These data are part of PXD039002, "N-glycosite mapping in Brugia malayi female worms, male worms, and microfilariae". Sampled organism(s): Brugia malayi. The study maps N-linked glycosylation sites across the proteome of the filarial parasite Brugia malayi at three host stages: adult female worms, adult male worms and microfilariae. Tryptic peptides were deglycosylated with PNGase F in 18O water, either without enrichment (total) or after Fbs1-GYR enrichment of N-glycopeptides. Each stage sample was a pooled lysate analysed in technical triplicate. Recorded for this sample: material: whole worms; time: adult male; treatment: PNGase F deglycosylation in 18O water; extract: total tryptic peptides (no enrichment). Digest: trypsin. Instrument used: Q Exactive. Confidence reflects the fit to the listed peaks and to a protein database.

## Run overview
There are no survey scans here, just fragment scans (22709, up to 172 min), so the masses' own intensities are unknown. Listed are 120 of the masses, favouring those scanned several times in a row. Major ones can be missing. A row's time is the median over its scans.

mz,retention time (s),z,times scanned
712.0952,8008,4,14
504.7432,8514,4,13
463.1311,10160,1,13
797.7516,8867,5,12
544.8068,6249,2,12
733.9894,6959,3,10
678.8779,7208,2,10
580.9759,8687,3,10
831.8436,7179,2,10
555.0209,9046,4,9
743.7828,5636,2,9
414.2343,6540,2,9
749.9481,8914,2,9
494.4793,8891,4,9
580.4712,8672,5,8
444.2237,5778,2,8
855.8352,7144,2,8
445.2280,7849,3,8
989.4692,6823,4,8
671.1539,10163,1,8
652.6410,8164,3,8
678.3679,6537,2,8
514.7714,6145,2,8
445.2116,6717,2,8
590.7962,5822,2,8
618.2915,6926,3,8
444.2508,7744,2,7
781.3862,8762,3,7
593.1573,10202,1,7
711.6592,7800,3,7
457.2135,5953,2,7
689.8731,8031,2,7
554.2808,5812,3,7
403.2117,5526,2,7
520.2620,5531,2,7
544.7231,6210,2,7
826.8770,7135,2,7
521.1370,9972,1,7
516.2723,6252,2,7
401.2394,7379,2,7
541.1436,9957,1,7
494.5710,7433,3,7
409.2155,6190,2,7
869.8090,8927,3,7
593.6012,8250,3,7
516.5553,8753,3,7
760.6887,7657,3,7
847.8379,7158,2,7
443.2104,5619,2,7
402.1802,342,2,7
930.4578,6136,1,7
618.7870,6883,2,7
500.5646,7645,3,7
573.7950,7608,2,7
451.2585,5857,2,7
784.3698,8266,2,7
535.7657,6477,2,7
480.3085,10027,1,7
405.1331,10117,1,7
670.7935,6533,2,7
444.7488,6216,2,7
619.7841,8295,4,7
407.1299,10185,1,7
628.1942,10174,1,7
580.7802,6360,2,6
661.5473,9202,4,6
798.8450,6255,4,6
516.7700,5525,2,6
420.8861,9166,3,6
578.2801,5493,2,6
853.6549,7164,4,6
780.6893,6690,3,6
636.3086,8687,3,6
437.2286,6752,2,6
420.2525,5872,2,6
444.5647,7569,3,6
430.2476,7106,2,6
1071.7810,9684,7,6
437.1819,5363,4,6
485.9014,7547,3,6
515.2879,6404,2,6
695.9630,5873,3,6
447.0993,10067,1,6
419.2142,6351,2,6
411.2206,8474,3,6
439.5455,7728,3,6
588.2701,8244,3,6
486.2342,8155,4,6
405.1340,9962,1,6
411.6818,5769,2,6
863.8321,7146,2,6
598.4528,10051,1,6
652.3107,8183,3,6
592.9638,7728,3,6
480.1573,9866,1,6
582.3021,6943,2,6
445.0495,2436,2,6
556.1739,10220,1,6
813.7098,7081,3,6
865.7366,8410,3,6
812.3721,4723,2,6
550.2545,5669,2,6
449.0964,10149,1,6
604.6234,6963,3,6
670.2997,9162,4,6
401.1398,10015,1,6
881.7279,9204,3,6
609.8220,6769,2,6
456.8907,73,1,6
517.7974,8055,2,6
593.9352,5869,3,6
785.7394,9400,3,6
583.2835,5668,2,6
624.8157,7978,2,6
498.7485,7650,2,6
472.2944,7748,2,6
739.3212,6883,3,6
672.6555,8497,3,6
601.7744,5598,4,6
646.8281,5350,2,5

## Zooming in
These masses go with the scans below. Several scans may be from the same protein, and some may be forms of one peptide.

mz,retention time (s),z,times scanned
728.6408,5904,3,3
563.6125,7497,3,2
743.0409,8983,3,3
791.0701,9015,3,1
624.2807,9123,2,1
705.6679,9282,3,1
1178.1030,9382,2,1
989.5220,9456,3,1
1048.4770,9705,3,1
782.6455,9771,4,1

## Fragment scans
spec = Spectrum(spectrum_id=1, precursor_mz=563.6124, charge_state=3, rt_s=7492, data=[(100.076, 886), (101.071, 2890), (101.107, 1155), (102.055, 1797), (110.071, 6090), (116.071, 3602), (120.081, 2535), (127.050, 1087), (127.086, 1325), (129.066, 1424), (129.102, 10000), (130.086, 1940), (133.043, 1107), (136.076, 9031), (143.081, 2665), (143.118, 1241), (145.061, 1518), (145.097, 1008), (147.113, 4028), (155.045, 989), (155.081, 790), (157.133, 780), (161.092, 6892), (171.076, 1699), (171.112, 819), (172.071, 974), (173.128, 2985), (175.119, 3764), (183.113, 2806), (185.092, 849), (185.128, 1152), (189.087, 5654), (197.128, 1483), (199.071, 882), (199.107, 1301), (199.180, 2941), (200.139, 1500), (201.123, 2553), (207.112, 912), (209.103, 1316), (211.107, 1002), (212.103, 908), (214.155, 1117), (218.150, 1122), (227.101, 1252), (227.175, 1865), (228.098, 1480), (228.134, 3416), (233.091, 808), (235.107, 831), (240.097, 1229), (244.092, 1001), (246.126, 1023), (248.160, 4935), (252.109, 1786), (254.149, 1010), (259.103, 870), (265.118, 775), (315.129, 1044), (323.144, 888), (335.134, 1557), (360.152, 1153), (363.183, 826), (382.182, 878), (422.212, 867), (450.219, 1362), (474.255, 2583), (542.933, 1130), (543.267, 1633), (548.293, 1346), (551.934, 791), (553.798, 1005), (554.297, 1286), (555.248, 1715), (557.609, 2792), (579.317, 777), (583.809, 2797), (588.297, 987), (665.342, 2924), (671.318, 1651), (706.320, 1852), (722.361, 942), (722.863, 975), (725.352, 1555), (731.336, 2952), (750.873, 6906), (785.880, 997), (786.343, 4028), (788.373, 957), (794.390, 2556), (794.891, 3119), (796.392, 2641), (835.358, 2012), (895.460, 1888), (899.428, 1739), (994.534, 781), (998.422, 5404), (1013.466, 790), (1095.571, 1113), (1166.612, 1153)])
Top hit: TSGNYATVVAHNPETK
ID confidence: very strong
Marked peaks: 147.113 is y1+ +K | 248.160 is y2+ +T | 474.255 is y4+ +PE | 588.297 is y5+ +N | 725.352 is y6+ +H | 363.183 is y6++ | 796.392 is y7+ +A | 895.460 is y8+ +V | 994.534 is y9+ +V | 1095.571 is y10+ +T | 548.293 is y10++ | 1166.612 is y11+ +A | 583.809 is y11++ | 665.342 is y12++ +Y | 722.361 is y13++ +N | 750.873 is y14++ +G | 794.390 is y15++ +S | 189.087 is b2+ +TS | 360.152 is b4+ +GN | 129.102 is y1-H2O+ | 130.086 is y1-NH3+ | 116.071 is y2-NH3++ | 785.880 is y15-NH3++ | 171.076 is b2-H2O+ | 228.098 is b3-H2O+ | 161.092 is a2+ | 557.609 is p-H2O+++ | 127.050 is internal SG-H2O | 143.118 is internal VA-CO | 145.061 is internal SG | 171.112 is internal VA | 172.071 is internal GN | 173.128 is internal TV-CO | 183.113 is internal TV-H2O | 199.107 is internal PE-CO | 201.123 is internal TV | 207.112 is internal YA-CO | 209.103 is internal AH | 212.103 is internal NP | 227.101 is internal PE | 235.107 is internal YA | 252.109 is internal HN | 259.103 is internal SGN | 323.144 is internal AHN | 335.134 is internal GNY | 422.212 is internal VAHN | 101.107 is immonium K | 102.055 is immonium E | 110.071 is immonium H | 136.076 is immonium Y | 722.863 is y13++ 13C | 794.891 is y15++ 13C

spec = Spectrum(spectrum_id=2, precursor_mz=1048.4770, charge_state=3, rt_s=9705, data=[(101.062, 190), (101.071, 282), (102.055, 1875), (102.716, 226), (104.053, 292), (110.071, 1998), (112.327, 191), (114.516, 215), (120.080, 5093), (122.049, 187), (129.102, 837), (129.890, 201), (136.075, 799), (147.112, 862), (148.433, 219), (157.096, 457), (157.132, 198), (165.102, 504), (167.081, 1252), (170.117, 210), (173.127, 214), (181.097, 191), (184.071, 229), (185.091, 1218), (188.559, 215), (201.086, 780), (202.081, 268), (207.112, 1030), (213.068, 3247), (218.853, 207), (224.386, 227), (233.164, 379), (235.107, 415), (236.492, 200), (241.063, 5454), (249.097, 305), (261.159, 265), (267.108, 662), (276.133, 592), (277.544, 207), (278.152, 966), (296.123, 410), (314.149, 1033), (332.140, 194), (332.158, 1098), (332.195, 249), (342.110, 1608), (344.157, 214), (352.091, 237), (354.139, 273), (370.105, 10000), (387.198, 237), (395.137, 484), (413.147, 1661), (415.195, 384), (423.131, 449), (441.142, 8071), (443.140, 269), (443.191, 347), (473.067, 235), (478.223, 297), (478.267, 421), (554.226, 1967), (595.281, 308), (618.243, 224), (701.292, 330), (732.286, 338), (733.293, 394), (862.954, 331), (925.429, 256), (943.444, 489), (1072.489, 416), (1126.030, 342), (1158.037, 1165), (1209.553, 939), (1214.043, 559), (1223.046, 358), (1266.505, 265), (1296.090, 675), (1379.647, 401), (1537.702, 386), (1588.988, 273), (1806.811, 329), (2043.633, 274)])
Top hit: C(pyrocam)PEALFQPSFLGM(ox)ESAGIHESTYNSIMK
ID confidence: weak
Other contenders: C(pyrocam)PEALFQP(ox)SFLGMESAGIHESTYNSIMK [very weak]
Marked peaks, assuming the first: 147.112 is y1+ +K | 278.152 is y2+ +M | 478.267 is y4+ +SI | 943.444 is y8+ | 1072.489 is y9+ +E | 1209.553 is y10+ +H | 1379.647 is y12+ +GI | 1158.037 is y21++ | 241.063 is b2+ +C(pyrocam)P | 370.105 is b3+ +E | 441.142 is b4+ +A | 554.226 is b5+ +L | 701.292 is b6+ +F | 129.102 is y1-H2O+ | 1126.030 is y21-CH4SO++ | 352.091 is b3-H2O+ | 423.131 is b4-H2O+ | 213.068 is a2+ | 342.110 is a3+ | 413.147 is a4+ | 157.096 is internal PS-CO | 167.081 is internal PS-H2O | 184.071 is internal NS-H2O | 185.091 is internal PS | 201.086 is internal EA | 202.081 is internal NS | 207.112 is internal SF-CO | 233.164 is internal LF-CO | 235.107 is internal SF | 249.097 is internal HE-H2O | 261.159 is internal LF | 267.108 is internal HE | 276.133 is internal FQ | 314.149 is internal PSF-H2O | 332.158 is internal PSF | 332.195 is internal ALF | 354.139 is internal HES | 101.071 is immonium Q | 102.055 is immonium E | 104.053 is immonium M | 110.071 is immonium H | 120.080 is immonium F | 136.075 is immonium Y

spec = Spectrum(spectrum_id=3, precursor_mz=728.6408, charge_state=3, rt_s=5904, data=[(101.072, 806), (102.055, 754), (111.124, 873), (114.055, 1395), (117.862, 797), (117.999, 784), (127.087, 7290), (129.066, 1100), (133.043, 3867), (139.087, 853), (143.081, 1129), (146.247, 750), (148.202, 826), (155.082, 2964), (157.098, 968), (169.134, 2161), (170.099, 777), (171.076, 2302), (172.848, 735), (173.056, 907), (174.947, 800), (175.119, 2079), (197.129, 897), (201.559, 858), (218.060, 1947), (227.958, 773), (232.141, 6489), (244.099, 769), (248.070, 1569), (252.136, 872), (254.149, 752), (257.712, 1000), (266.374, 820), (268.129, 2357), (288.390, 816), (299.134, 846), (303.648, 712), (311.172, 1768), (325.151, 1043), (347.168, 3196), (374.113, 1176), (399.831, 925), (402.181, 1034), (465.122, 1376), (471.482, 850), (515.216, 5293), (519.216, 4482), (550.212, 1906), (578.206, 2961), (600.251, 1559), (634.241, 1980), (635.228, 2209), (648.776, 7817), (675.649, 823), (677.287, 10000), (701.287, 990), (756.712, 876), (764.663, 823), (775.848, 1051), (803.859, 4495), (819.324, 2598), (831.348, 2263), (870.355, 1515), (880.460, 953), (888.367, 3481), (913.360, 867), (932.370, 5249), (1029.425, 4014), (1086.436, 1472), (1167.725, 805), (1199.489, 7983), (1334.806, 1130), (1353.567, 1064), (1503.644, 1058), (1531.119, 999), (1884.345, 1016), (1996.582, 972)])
Top hit: none found

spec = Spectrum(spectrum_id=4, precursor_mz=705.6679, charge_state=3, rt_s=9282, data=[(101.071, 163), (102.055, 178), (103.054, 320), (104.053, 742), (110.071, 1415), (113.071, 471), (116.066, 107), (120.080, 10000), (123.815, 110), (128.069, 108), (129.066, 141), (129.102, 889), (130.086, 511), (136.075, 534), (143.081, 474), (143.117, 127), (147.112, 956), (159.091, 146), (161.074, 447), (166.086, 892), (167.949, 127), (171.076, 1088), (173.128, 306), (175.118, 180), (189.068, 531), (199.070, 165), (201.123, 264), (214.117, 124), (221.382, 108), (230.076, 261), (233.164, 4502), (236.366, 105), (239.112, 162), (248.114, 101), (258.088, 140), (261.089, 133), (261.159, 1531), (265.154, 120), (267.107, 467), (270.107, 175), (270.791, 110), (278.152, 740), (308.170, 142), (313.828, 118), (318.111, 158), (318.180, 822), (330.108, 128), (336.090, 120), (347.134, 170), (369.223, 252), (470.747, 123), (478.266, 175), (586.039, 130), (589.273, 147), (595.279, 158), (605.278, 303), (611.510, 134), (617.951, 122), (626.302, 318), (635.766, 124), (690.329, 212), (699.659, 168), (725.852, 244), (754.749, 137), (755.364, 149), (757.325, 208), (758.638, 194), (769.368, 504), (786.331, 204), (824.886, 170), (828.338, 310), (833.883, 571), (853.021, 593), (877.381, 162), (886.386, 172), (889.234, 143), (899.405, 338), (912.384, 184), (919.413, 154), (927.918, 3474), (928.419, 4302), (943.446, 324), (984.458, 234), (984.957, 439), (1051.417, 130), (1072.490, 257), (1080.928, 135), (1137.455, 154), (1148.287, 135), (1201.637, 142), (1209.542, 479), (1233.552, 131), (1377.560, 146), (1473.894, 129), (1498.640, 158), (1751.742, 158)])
Top hit: FLGMESAGIHESTYNSIMK
ID confidence: very strong
Marked peaks: 147.112 is y1+ +K | 278.152 is y2+ +M | 478.266 is y4+ +SI | 755.364 is y6+ +YN | 943.446 is y8+ +ST | 1072.490 is y9+ +E | 1209.542 is y10+ +H | 605.278 is y10++ | 690.329 is y12++ +GI | 725.852 is y13++ +A | 769.368 is y14++ +S | 833.883 is y15++ +E | 899.405 is y16++ +M | 927.918 is y17++ +G | 984.458 is y18++ +L | 261.159 is b2+ +FL | 318.180 is b3+ +G | 919.413 is b17++ | 129.102 is y1-H2O+ | 130.086 is y1-NH3+ | 824.886 is y15-H2O++ | 233.164 is a2+ | 699.659 is p-H2O+++ | 101.071 is internal AG-CO | 129.066 is internal AG | 161.074 is internal GM-CO | 173.128 is internal SI-CO | 189.068 is internal GM | 201.123 is internal SI | 239.112 is internal HE-CO | 261.089 is internal ME | 267.107 is internal HE | 308.170 is internal GIH | 318.111 is internal GME | 102.055 is immonium E | 104.053 is immonium M | 110.071 is immonium H | 120.080 is immonium F | 136.075 is immonium Y | 928.419 is y17++ 13C | 984.957 is y18++ 13C

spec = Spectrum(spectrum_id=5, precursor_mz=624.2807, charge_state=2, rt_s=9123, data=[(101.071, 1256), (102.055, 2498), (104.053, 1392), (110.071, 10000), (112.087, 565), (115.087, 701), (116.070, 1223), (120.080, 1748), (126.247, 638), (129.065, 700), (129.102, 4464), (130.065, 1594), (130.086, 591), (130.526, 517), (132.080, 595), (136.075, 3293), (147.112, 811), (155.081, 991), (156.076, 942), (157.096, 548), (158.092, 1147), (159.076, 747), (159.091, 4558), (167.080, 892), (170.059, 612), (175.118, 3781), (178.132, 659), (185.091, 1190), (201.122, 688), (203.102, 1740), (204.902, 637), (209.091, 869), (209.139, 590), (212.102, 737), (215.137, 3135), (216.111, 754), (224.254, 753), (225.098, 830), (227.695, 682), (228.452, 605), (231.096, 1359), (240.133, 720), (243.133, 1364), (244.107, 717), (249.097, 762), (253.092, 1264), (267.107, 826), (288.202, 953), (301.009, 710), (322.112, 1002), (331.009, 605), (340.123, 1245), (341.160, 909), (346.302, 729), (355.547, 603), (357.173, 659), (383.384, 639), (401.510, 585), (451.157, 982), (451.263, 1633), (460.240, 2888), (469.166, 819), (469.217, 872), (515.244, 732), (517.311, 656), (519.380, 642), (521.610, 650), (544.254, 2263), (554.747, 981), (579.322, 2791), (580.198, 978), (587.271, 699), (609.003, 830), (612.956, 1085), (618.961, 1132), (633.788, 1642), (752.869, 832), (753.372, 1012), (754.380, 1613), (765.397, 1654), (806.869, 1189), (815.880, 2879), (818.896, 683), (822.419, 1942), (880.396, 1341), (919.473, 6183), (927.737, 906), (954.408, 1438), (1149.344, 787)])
Top hit: not identified

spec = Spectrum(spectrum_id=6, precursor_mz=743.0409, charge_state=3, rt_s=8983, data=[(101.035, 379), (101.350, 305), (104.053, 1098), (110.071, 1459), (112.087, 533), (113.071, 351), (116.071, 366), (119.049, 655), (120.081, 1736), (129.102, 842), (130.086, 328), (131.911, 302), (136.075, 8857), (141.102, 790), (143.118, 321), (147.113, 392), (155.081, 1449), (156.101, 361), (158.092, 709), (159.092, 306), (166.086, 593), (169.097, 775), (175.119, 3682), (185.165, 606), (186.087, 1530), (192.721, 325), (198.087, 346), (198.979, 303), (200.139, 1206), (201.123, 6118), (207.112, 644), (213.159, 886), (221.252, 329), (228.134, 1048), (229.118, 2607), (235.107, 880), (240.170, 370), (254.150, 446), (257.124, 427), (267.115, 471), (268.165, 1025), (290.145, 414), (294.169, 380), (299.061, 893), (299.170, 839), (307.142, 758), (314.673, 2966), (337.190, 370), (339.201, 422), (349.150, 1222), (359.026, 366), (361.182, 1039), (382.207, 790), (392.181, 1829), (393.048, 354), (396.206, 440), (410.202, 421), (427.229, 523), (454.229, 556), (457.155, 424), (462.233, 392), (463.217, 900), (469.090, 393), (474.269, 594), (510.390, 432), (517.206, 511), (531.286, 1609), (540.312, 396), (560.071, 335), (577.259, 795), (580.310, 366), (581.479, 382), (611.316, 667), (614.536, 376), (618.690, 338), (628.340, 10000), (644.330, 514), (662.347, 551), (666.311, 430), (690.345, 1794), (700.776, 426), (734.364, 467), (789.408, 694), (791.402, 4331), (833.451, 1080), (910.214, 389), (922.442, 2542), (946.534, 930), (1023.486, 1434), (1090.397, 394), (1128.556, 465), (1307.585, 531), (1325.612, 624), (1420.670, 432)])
Top hit: DLYANIVLSGGTTMYPGIADR
ID confidence: very strong
Marked peaks: 175.119 is y1+ +R | 290.145 is y2+ +D | 361.182 is y3+ +A | 474.269 is y4+ +I | 531.286 is y5+ +G | 628.340 is y6+ +P | 314.673 is y6++ | 791.402 is y7+ +Y | 396.206 is y7++ | 922.442 is y8+ +M | 1023.486 is y9+ +T | 1325.612 is y13+ | 229.118 is b2+ +DL | 392.181 is b3+ +Y | 463.217 is b4+ +A | 577.259 is b5+ +N | 690.345 is b6+ +I | 789.408 is b7+ +V | 158.092 is y1-NH3+ | 611.316 is y6-NH3+ | 201.123 is a2+ | 662.347 is a6+ | 155.081 is internal PG | 185.165 is internal IV-CO | 186.087 is internal AN | 200.139 is internal NI-CO | 207.112 is internal YA-CO | 213.159 is internal IV | 228.134 is internal NI | 235.107 is internal YA | 268.165 is internal PGI | 299.170 is internal ANI | 339.201 is internal PGIA | 349.150 is internal YAN | 454.229 is internal PGIAD | 462.233 is internal LYAN | 104.053 is immonium M | 112.087 is immonium R-NH3 | 136.075 is immonium Y

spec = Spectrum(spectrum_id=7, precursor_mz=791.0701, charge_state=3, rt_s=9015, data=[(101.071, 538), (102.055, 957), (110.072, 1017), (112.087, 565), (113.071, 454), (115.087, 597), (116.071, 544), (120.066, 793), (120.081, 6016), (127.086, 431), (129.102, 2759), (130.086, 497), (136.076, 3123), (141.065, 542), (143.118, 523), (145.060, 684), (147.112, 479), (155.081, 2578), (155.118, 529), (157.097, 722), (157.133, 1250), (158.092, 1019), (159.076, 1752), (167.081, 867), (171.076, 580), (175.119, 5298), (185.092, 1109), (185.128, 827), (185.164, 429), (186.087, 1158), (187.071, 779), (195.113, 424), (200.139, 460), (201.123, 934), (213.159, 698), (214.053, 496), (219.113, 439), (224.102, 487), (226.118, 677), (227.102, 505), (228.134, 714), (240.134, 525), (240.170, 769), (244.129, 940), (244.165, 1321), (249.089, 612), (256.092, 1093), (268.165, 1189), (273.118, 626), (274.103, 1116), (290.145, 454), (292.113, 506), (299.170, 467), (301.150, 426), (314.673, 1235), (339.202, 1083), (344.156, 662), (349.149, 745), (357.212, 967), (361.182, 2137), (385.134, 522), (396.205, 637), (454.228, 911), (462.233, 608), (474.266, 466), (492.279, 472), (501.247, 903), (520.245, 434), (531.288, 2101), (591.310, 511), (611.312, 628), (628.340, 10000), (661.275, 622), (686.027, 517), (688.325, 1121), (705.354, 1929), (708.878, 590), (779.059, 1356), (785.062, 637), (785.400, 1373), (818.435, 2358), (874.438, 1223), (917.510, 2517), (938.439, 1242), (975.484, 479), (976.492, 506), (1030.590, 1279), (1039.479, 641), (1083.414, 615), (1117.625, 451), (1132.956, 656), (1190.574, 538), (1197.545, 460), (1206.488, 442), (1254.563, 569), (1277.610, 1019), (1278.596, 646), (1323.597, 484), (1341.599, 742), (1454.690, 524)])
Compared with scan 6, the neutral mass is about 144.09 Da heavier. Recurring here: that scan's y1+, y2+, y3+, y4+, y5+, y6+, y6++ and y7++.
Top hit: KDLYANIVLSGGTTM(ox)YPGIADR
ID confidence: very strong
Marked peaks: 175.119 is y1+ +R | 290.145 is y2+ +D | 361.182 is y3+ +A | 474.266 is y4+ +I | 531.288 is y5+ +G | 628.340 is y6+ +P | 314.673 is y6++ | 396.205 is y7++ +Y | 938.439 is y8+ +M(ox) | 1039.479 is y9+ +T | 520.245 is y9++ | 1197.545 is y11+ +GT | 1254.563 is y12+ +G | 1341.599 is y13+ +S | 1454.690 is y14+ +L | 244.129 is b2+ +KD | 357.212 is b3+ +L | 591.310 is b5+ +YA | 705.354 is b6+ +N | 818.435 is b7+ +I | 917.510 is b8+ +V | 1030.590 is b9+ +L | 1117.625 is b10+ +S | 158.092 is y1-NH3+ | 273.118 is y2-NH3+ | 344.156 is y3-NH3+ | 611.312 is y6-NH3+ | 874.438 is y8-CH4SO+ | 975.484 is y9-CH4SO+ | 1190.574 is y12-CH4SO+ | 1277.610 is y13-CH4SO+ | 1323.597 is y13-H2O+ | 226.118 is b2-H2O+ | 227.102 is b2-NH3+ | 339.202 is b3-H2O+ | 688.325 is b6-NH3+ | 708.878 is b14-NH3++ | 785.062 is p-H2O+++ | 785.400 is p-NH3+++ | 127.086 is internal PG-CO | 141.065 is internal GT-H2O | 145.060 is internal SG | 155.081 is internal PG | 157.133 is internal IA-CO | 159.076 is internal GT | 185.128 is internal IA | 185.164 is internal IV-CO | 186.087 is internal AN | 187.071 is internal AD | 200.139 is internal NI-CO | 201.123 is internal LS | 213.159 is internal IV | 228.134 is internal NI | 249.089 is internal TM(ox) | 268.165 is internal PGI | 299.170 is internal ANI | 349.149 is internal YAN | 454.228 is internal PGIAD | 462.233 is internal LYAN | 112.087 is immonium R-NH3 | 136.076 is immonium Y | 976.492 is y9-CH4SO+ 13C

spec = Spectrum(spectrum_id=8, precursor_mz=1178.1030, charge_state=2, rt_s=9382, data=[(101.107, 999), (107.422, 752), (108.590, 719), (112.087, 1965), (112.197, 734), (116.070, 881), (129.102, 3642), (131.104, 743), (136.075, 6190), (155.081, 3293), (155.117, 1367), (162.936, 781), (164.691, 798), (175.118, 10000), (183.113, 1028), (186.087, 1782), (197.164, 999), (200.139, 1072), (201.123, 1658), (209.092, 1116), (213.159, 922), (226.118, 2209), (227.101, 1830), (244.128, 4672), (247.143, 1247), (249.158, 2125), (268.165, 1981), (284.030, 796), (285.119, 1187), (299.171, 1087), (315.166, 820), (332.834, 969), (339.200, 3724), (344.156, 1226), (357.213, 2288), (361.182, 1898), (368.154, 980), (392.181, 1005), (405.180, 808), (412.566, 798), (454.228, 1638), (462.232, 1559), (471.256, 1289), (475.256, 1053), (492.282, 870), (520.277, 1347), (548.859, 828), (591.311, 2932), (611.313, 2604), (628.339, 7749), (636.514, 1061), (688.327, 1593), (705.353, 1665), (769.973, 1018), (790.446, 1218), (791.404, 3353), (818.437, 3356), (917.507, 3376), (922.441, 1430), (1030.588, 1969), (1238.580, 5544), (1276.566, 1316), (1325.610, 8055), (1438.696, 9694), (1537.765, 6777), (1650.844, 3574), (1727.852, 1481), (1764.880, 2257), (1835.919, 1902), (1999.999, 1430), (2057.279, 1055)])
Compared with scan 7, this peptide measures about 16.00 Da lighter. The peaks in common include scan 7's b5+, b6+, b7+, b8+, b9+, y1+, y3+ and y6+. Moved by the same mass: scan 7's y8+ to 922.441, y12+ to 1238.580, y13+ to 1325.610, y14+ to 1438.696.
Top hit: KDLYANIVLSGGTTMYPGIADR
ID confidence: very strong
Marked peaks: 175.118 is y1+ +R | 361.182 is y3+ +AD | 628.339 is y6+ +PGI | 791.404 is y7+ +Y | 922.441 is y8+ +M | 1238.580 is y12+ | 1325.610 is y13+ +S | 1438.696 is y14+ +L | 1537.765 is y15+ +V | 1650.844 is y16+ +I | 1764.880 is y17+ +N | 1835.919 is y18+ +A | 244.128 is b2+ +KD | 357.213 is b3+ +L | 520.277 is b4+ +Y | 591.311 is b5+ +A | 705.353 is b6+ +N | 818.437 is b7+ +I | 917.507 is b8+ +V | 1030.588 is b9+ +L | 1727.852 is b16+ | 344.156 is y3-NH3+ | 611.313 is y6-NH3+ | 226.118 is b2-H2O+ | 227.101 is b2-NH3+ | 339.200 is b3-H2O+ | 688.327 is b6-NH3+ | 101.107 is a1+ | 492.282 is a4+ | 790.446 is a7+ | 155.081 is internal PG | 183.113 is internal LS-H2O | 186.087 is internal AN | 201.123 is internal LS | 213.159 is internal IV | 268.165 is internal PGI | 299.171 is internal ANI | 315.166 is internal LSGG | 392.181 is internal DLY | 454.228 is internal PGIAD | 462.232 is internal LYAN | 112.087 is immonium R-NH3 | 136.075 is immonium Y

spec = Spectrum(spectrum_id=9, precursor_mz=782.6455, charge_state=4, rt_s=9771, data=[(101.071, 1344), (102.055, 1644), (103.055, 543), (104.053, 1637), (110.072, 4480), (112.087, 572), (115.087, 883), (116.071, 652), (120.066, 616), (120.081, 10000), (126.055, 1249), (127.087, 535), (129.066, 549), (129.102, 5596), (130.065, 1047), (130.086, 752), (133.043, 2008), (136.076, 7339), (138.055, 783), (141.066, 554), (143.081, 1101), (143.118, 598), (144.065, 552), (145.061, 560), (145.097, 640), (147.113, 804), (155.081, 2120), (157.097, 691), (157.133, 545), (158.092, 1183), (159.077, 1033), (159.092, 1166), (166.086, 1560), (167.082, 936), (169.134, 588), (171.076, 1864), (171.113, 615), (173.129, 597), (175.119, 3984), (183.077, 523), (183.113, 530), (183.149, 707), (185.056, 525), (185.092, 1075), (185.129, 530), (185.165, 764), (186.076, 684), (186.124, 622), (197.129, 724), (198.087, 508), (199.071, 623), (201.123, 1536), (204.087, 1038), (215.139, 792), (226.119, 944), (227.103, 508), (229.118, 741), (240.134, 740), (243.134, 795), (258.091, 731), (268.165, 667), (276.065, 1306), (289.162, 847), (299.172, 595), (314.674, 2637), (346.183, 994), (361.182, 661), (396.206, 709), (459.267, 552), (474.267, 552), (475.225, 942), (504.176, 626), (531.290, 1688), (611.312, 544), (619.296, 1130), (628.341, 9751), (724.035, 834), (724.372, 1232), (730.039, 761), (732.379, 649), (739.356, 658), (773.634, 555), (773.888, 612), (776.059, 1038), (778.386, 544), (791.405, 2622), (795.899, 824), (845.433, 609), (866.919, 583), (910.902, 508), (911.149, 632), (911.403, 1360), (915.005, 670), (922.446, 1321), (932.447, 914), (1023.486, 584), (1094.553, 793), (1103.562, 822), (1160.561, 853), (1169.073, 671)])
Relative to scan 8, the neutral mass is about 772.36 Da heavier. Shared peaks include scan 8's y1+, y3+, y6+, y7+ and y8+.
Top hit: C(cam)DIDIRKDLYANIVLSGGTTMYPGIADR
ID confidence: strong
Marked peaks: 175.119 is y1+ +R | 361.182 is y3+ +AD | 474.267 is y4+ +I | 531.290 is y5+ +G | 628.341 is y6+ +P | 314.674 is y6++ | 791.405 is y7+ +Y | 396.206 is y7++ | 922.446 is y8+ +M | 1023.486 is y9+ +T | 276.065 is b2+ +C(cam)D | 504.176 is b4+ +ID | 739.356 is b12++ | 795.899 is b13++ +I | 845.433 is b14++ +V | 1103.562 is b20++ | 1169.073 is b21++ +M | 158.092 is y1-NH3+ | 611.312 is y6-NH3+ | 1094.553 is b20-H2O++ | 1160.561 is b21-NH3++ | 133.043 is a1+ | 778.386 is p-NH3++++ | 268.165 is internal PGI | 299.172 is internal ANI | 104.053 is immonium M | 112.087 is immonium R-NH3 | 136.076 is immonium Y

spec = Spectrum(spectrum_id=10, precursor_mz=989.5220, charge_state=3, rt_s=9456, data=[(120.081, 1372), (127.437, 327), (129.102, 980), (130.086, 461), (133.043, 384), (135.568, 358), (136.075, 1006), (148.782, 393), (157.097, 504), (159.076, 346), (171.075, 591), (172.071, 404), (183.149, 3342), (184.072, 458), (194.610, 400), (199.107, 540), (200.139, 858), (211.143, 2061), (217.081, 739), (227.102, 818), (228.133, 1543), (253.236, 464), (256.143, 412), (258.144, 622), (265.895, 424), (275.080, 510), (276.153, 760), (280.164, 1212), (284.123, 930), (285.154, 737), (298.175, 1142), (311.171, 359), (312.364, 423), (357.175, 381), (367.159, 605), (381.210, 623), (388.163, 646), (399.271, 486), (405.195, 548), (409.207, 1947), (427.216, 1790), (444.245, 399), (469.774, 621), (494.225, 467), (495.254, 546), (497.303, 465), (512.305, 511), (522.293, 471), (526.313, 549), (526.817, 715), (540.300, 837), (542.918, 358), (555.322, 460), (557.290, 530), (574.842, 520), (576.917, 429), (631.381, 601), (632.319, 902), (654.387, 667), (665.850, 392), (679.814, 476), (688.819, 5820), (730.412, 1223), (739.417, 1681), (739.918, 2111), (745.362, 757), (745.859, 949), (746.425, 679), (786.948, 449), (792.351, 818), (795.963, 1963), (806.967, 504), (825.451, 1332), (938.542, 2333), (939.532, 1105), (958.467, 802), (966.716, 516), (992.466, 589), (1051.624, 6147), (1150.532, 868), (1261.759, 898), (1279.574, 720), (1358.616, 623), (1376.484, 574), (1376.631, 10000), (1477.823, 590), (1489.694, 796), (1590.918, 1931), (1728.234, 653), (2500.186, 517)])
Top hit: KAQVQVGNILPLSELPEGTTVC(cam)NLEEK
ID confidence: very strong
Marked peaks: 276.153 is y2+ +EK | 405.195 is y3+ +E | 632.319 is y5+ +NL | 792.351 is y6+ +C(cam) | 992.466 is y8+ +TV | 1150.532 is y10+ +GT | 1279.574 is y11+ +E | 1376.631 is y12+ +P | 688.819 is y12++ | 1489.694 is y13+ +L | 745.362 is y13++ | 958.467 is y17++ | 200.139 is b2+ +KA | 555.322 is b5+ +QVQ | 654.387 is b6+ +V | 825.451 is b8+ +GN | 938.542 is b9+ +I | 469.774 is b9++ | 1051.624 is b10+ +L | 526.313 is b10++ | 574.842 is b11++ +P | 1261.759 is b12+ +L | 631.381 is b12++ | 1477.823 is b14+ +SE | 739.417 is b14++ | 1590.918 is b15+ +L | 795.963 is b15++ | 129.102 is y1-H2O+ | 130.086 is y1-NH3+ | 258.144 is y2-H2O+ | 388.163 is y6-NH3++ | 1358.616 is y12-H2O+ | 679.814 is y12-H2O++ | 311.171 is b3-NH3+ | 730.412 is b14-H2O++ | 786.948 is b15-H2O++ | 157.097 is internal VG | 159.076 is internal GT | 172.071 is internal GN | 183.149 is internal LP-CO | 199.107 is internal PE-CO | 211.143 is internal LP | 217.081 is internal SE | 227.102 is internal PE | 228.133 is internal QV | 275.080 is internal C(cam)N | 280.164 is internal PLS-H2O | 284.123 is internal PEG | 285.154 is internal QVG | 298.175 is internal PLS | 357.175 is internal NLE | 427.216 is internal PLSE | 540.300 is internal PLSEL | 133.043 is immonium C(cam) | 526.817 is b10++ 13C | 739.918 is b14++ 13C | 745.859 is y13++ 13C

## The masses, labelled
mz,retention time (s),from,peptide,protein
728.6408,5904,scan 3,unknown,-
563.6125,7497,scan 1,TSGNYATVVAHNPETK,Bma-rpl-2
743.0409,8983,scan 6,DLYANIVLSGGTTMYPGIADR,"Actin 1, putative (A0A1P6C3D2)"
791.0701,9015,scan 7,KDLYANIVLSGGTTM(ox)YPGIADR,"Actin 1, putative (A0A1P6C3D2)"
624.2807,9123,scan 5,unknown,-
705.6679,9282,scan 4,FLGMESAGIHESTYNSIMK,"Actin 1, putative (A0A1P6C3D2)"
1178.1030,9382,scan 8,KDLYANIVLSGGTTMYPGIADR,"Actin 1, putative (A0A1P6C3D2)"
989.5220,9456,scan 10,KAQVQVGNILPLSELPEGTTVC(cam)NLEEK,Bma-rpl-2
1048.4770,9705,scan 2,C(pyrocam)PEALFQPSFLGM(ox)ESAGIHESTYNSIMK (uncertain),"Actin 1, putative (A0A1P6C3D2), if the peptide is right"
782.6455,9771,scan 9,C(cam)DIDIRKDLYANIVLSGGTTMYPGIADR,"Actin 1, putative (A0A1P6C3D2)"

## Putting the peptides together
- Scans 1 and 10: 2 peptides of Large ribosomal subunit protein uL2 (Bma-rpl-2, A0A1U7F2U9). These scans cover residues 121-147 and 157-172 of its 288 residues.
- Scans 4, 6, 7, 8 and 9: 4 peptides of Actin 1, putative (Bm9237, A0A1P6C3D2). These scans cover residues 267-313 of its 376 residues. Scan 2 may belong here too.